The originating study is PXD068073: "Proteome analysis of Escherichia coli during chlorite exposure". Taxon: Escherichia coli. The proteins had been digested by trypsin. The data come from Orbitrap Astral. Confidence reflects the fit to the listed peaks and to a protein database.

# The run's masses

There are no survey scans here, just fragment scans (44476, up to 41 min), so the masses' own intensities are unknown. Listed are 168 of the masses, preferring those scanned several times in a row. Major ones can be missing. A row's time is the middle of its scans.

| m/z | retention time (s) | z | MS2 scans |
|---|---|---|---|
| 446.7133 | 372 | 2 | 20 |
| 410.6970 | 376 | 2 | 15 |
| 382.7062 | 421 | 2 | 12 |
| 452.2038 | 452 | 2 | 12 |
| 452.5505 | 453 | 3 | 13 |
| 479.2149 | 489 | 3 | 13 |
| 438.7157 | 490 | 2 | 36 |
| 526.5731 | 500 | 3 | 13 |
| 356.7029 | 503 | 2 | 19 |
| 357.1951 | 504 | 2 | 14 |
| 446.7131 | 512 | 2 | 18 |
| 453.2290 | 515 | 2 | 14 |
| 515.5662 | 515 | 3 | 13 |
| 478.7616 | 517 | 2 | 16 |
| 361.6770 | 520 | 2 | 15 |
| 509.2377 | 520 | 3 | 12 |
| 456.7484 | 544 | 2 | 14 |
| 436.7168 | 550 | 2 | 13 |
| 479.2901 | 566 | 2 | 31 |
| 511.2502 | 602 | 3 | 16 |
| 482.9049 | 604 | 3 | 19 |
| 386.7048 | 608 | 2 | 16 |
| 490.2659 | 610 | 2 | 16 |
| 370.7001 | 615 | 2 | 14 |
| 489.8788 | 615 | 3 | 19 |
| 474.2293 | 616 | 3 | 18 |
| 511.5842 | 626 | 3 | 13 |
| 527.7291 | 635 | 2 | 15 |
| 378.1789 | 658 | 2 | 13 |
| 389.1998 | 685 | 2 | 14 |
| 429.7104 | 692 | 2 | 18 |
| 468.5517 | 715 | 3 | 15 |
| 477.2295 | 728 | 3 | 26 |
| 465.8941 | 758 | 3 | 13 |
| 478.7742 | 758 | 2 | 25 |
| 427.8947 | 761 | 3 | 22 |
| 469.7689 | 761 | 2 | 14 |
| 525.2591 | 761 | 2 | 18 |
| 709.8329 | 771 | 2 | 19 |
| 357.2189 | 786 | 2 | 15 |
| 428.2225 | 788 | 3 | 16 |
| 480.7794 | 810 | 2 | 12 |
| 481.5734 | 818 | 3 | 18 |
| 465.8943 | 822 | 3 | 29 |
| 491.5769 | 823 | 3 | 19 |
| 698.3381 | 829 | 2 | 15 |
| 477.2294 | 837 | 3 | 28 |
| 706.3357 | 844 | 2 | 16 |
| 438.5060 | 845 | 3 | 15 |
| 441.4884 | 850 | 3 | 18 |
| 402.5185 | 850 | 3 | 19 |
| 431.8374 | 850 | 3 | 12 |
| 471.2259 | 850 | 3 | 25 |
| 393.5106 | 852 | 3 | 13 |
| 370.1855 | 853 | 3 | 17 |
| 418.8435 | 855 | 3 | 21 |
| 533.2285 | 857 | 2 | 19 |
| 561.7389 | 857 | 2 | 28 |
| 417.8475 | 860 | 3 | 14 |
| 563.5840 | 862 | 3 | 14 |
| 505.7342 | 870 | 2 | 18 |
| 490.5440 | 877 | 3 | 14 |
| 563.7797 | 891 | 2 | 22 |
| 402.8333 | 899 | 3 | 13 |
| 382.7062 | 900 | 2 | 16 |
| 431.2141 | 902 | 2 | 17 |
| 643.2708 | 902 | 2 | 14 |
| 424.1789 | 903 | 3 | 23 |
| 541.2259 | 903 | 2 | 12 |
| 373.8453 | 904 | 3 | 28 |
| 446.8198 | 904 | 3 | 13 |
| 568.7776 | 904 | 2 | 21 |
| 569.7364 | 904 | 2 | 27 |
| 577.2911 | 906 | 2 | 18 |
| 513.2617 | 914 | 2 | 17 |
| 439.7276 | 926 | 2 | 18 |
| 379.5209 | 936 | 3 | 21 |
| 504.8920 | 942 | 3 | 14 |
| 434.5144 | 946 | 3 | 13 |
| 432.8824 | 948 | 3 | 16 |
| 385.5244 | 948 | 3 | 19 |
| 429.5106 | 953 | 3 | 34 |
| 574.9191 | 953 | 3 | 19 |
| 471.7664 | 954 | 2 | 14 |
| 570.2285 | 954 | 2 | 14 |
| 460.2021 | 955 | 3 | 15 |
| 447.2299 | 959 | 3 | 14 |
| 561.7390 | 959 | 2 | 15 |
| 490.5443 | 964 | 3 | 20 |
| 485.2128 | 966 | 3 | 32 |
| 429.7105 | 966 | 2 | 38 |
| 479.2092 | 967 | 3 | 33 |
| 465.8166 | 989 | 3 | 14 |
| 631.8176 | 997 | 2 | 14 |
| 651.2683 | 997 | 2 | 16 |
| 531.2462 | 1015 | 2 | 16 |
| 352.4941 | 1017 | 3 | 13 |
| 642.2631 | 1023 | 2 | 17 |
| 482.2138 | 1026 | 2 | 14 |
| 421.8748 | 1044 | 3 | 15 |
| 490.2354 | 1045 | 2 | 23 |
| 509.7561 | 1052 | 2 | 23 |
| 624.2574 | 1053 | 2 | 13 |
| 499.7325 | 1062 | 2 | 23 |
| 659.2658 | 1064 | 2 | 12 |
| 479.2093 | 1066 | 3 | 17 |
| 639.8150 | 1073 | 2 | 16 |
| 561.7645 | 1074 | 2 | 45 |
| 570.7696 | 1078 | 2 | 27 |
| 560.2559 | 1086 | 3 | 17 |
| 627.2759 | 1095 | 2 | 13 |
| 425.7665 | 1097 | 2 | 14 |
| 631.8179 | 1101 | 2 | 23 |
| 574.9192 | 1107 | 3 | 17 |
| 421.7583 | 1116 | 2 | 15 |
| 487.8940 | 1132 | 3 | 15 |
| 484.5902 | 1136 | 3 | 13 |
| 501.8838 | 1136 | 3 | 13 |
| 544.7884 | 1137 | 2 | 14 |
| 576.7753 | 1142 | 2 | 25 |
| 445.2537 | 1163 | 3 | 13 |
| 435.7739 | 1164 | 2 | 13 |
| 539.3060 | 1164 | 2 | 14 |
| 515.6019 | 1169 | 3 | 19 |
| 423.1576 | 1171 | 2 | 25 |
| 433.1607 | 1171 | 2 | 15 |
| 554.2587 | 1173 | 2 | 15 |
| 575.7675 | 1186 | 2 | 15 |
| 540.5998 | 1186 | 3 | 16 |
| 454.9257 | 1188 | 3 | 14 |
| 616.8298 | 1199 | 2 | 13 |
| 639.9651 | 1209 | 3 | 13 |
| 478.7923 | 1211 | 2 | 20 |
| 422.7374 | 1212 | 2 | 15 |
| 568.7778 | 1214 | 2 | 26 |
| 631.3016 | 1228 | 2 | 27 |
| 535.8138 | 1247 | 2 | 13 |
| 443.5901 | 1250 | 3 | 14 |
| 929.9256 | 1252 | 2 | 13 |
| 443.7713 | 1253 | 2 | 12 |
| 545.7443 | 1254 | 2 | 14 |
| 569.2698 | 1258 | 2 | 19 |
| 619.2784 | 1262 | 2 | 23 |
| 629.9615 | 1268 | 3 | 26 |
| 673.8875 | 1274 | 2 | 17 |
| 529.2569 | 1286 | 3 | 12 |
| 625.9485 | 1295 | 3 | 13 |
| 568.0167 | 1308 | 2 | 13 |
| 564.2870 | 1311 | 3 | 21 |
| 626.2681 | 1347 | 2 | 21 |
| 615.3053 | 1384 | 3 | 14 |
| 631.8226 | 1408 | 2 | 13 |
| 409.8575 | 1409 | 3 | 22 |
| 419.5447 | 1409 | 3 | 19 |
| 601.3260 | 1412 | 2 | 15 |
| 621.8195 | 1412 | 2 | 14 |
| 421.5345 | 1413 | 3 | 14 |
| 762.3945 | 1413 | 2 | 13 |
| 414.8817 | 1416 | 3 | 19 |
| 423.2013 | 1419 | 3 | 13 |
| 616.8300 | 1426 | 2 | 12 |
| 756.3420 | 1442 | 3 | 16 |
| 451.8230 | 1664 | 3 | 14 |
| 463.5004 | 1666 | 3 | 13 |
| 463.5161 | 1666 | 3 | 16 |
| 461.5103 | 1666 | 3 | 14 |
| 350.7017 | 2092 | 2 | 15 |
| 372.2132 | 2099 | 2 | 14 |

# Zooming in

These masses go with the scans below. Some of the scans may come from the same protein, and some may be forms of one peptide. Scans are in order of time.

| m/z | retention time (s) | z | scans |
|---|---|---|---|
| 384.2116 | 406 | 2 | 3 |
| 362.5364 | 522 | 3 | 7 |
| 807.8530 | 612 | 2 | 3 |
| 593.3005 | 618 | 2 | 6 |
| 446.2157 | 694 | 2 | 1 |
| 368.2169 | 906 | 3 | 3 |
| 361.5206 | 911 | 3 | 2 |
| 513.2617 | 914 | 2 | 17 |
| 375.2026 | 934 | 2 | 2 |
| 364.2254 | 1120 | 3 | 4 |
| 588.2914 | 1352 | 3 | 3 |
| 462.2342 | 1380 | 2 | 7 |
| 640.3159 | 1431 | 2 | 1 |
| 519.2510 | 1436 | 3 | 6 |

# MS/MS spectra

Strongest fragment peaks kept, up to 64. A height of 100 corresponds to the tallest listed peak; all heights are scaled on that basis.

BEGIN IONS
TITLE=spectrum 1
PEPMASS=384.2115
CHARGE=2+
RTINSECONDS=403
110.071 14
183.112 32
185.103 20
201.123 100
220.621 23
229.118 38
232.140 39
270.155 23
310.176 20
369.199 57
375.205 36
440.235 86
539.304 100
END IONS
Sequence: EVVAHGR
Probability correct: 0.98
Assignments: 110.071 = imm H | 201.123 = a2 | 220.621 = y4(2+) | 229.118 = b2 | 232.140 = y2 | 270.155 = y5(2+) | 310.176 = b3-H2O | 369.199 = y3 | 375.205 = prec-H2O(2+) | 440.235 = y4 | 539.304 = y5

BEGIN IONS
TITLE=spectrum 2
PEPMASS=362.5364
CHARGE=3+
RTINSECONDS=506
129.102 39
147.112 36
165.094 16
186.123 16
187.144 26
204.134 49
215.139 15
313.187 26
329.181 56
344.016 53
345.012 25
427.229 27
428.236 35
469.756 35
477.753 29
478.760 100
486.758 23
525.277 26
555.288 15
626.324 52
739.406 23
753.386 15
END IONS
Sequence: unidentified

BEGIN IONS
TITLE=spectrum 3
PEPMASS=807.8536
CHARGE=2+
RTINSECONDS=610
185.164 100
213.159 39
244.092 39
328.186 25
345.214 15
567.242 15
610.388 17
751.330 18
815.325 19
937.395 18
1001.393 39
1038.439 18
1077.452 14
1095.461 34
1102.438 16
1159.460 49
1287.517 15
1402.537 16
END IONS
Sequence: VIDQGTGETM(ox)GDM(ox)TK
Probability correct: 0.99
Assignments: 185.164 = a2 | 213.159 = b2 | 244.092 = DQ internal | 328.186 = b3 | 567.242 = y5 | 751.330 = y7-CH4SO | 815.325 = y7 | 937.395 = y9-CH4SO | 1001.393 = y9 | 1038.439 = y10-CH4SO | 1095.461 = y11-CH4SO | 1102.438 = y10 | 1159.460 = y11 | 1287.517 = y12 | 1402.537 = y13

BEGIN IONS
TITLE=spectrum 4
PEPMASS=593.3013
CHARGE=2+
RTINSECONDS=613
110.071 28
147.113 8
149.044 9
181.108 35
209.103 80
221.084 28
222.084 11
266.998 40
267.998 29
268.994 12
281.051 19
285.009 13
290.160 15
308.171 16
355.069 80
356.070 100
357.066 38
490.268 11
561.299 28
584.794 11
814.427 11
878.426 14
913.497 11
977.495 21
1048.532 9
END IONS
Sequence: HAVTEASPM(ox)VK
Probability correct: 0.99
Assignments: 110.071 = imm H | 147.113 = y1 | 181.108 = a2 | 209.103 = b2 | 290.160 = b3-H2O | 308.171 = b3 | 490.268 = y4 | 561.299 = prec-CH4SO(2+) | 814.427 = y8-CH4SO | 878.426 = y8 | 913.497 = y9-CH4SO | 977.495 = y9 | 1048.532 = y10

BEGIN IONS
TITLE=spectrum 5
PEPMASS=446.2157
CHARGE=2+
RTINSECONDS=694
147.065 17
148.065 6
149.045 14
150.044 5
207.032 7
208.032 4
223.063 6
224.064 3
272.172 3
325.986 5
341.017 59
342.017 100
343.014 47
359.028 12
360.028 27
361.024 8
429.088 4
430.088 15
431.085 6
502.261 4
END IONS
Sequence: M(ox)EITEPR
Probability correct: 0.90
Assignments: 272.172 = y2 | 502.261 = y4

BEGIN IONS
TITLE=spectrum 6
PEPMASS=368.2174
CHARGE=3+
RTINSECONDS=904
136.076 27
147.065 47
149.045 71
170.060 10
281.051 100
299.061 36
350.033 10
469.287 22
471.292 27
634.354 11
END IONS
Sequence: RQLAYPINK
Probability correct: 0.90
Assignments: 136.076 = imm Y | 469.287 = b4 | 471.292 = y4 | 634.354 = y5

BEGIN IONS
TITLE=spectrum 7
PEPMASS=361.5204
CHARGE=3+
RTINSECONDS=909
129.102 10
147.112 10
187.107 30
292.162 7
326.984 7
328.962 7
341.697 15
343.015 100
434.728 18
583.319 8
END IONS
Sequence: DVADVHDIAK
Probability correct: 0.90
Assignments: 129.102 = y1-H2O | 147.112 = y1 | 187.107 = a2 | 292.162 = y5(2+) | 341.697 = y6(2+) | 434.728 = y8(2+) | 583.319 = y5

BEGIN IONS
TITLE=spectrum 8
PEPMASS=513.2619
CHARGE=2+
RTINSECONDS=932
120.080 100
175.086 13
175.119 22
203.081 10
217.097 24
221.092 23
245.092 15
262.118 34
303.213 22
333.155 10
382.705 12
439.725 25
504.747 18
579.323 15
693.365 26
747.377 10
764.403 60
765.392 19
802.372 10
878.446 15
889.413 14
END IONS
Sequence: FNAM(ox)KDKR
Probability correct: 0.99
Assignments: 120.080 = imm F | 175.119 = y1 | 245.092 = b2-NH3 | 262.118 = b2 | 303.213 = y2 | 333.155 = b3 | 382.705 = y6(2+) | 439.725 = y7(2+) | 504.747 = prec-NH3(2+) | 693.365 = y5 | 747.377 = y6-NH3 | 764.403 = y6 | 878.446 = y7

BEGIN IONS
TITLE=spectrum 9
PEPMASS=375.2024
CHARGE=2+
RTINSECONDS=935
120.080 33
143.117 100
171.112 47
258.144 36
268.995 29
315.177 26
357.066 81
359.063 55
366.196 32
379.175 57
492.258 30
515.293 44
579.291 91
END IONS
Sequence: GLSLGM(ox)R
Probability correct: 0.98
Assignments: 143.117 = a2 | 171.112 = b2 | 258.144 = b3 | 315.177 = y3-CH4SO | 366.196 = prec-H2O(2+) | 379.175 = y3 | 492.258 = y4 | 515.293 = y5-CH4SO | 579.291 = y5

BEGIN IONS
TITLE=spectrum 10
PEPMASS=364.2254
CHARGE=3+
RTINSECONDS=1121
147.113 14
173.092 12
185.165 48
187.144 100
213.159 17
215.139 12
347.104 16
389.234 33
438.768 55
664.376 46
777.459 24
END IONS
Sequence: TLVLYRPTK
Probability correct: 0.99
Assignments: 147.113 = y1 | 185.165 = LV-CO internal | 187.144 = a2 | 213.159 = LV internal | 215.139 = b2 | 389.234 = y6(2+) | 438.768 = y7(2+) | 664.376 = y5 | 777.459 = y6

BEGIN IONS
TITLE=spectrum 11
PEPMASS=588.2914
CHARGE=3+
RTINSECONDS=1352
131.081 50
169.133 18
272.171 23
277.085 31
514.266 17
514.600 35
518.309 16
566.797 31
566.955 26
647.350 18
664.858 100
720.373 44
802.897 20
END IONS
Sequence: SAM(ox)EPVWNGKEFVPR
Probability correct: 0.90
Assignments: 131.081 = a2 | 272.171 = y2 | 277.085 = M(ox)E internal | 518.309 = y4 | 566.797 = y9(2+) | 566.955 = prec-CH4SO(3+) | 647.350 = y5 | 664.858 = y11(2+) | 720.373 = y12-H2O(2+) | 802.897 = y13(2+)

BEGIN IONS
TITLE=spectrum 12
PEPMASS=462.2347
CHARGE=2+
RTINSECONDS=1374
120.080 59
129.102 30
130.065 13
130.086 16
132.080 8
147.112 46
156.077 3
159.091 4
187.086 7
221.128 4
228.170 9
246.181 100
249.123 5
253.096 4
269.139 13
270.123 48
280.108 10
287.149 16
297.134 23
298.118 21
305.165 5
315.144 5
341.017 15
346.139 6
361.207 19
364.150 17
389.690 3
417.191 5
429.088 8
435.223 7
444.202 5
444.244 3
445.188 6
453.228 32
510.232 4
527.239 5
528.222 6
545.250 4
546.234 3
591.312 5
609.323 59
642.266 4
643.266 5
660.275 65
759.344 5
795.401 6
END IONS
Sequence: QWFTDVK
Probability correct: 0.99
Assignments: 120.080 = imm F | 129.102 = y1-H2O | 130.086 = y1-NH3 | 147.112 = y1 | 159.091 = imm W | 221.128 = FT-CO internal | 228.170 = y2-H2O | 246.181 = y2 | 249.123 = FT internal | 287.149 = a2 | 297.134 = b2-H2O | 298.118 = b2-NH3 | 305.165 = y5(2+) | 315.144 = b2 | 346.139 = FTD-H2O internal | 361.207 = y3 | 364.150 = FTD internal | 389.690 = y6-NH3(2+) | 444.202 = b3-H2O | 444.244 = y4-H2O | 445.188 = b3-NH3 | 453.228 = prec-H2O(2+) | 545.250 = b4-H2O | 546.234 = b4-NH3 | 591.312 = y5-H2O | 609.323 = y5 | 660.275 = b5-H2O | 759.344 = b6-H2O | 795.401 = y6

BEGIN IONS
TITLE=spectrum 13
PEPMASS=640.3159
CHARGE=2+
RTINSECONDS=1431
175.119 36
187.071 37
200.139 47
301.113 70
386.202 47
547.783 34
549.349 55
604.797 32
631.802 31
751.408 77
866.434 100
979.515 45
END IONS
Sequence: ADNLDSDFKVR
Probability correct: 0.99
Assignments: 175.119 = y1 | 187.071 = b2 | 301.113 = b3 | 549.349 = y4 | 604.797 = y10(2+) | 631.802 = prec-NH3(2+) | 751.408 = y6 | 866.434 = y7 | 979.515 = y8

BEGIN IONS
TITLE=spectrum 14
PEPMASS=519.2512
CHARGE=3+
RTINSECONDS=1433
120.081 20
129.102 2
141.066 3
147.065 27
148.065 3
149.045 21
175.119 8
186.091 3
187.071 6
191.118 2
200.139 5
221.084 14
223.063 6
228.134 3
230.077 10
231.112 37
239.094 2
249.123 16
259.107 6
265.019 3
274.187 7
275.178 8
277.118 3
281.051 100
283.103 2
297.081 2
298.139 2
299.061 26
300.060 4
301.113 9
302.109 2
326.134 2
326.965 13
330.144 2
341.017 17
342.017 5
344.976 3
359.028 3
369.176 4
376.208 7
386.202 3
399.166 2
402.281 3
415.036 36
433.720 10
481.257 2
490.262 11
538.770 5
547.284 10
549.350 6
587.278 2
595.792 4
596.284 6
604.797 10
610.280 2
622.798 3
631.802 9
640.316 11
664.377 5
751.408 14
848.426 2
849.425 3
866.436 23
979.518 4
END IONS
Compared with scan 13, the neutral mass is about 276.11 Da heavier. Recurring here: that scan's y1, y4, y6, y7, y8 and y10(2+).
Sequence: EFADNLDSDFKVR
Probability correct: 0.99
Assignments: 120.081 = imm F | 175.119 = y1 | 249.123 = a2 | 259.107 = b2-H2O | 274.187 = y2 | 275.178 = y4(2+) | 277.118 = b2 | 301.113 = ADN internal | 330.144 = b3-H2O | 376.208 = y6(2+) | 402.281 = y3 | 433.720 = y7(2+) | 481.257 = y8-H2O(2+) | 490.262 = y8(2+) | 538.770 = y9-NH3(2+) | 547.284 = y9(2+) | 549.350 = y4 | 595.792 = y10-H2O(2+) | 596.284 = y10-NH3(2+) | 604.797 = y10(2+) | 631.802 = y11-NH3(2+) | 640.316 = y11(2+) | 664.377 = y5 | 751.408 = y6 | 848.426 = y7-H2O | 866.436 = y7 | 979.518 = y8

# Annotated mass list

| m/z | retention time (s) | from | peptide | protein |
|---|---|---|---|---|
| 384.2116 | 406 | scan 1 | EVVAHGR | rplU |
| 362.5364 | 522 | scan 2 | no label | - |
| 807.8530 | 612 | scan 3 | VIDQGTGETM(ox)GDM(ox)TK | obgE (or a close relative) |
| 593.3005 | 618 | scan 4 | HAVTEASPM(ox)VK | rpsF |
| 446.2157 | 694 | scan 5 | M(ox)EITEPR | exuR |
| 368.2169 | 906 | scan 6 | RQLAYPINK | rpsF |
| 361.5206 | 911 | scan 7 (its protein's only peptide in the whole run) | DVADVHDIAK | fldA (rests on one peptide) |
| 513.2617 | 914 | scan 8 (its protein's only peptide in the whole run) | FNAM(ox)KDKR | prc (rests on one peptide) |
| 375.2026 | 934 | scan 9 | GLSLGM(ox)R | rpoA |
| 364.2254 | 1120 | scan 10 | TLVLYRPTK | yhbY |
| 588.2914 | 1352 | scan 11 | SAM(ox)EPVWNGKEFVPR | aceF |
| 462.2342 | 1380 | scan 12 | QWFTDVK | rplU |
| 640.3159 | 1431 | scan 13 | ADNLDSDFKVR | rpsC |
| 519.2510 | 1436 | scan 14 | EFADNLDSDFKVR | rpsC |

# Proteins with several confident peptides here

- Scans 1 and 12: 2 peptides of Large ribosomal subunit protein bL21 (rplU, P0AG49). These scans cover residues 62-68 and 91-97 of its 103 residues.
- Scans 4 and 6: 2 peptides of Small ribosomal subunit protein bS6 (rpsF, P0A4D1). These scans cover residues 45-53 and 94-104 of its 131 residues.
- Scans 13 and 14: 2 peptides of Small ribosomal subunit protein uS3 (rpsC, P0A7V5). These scans cover residues 28-40 of its 233 residues.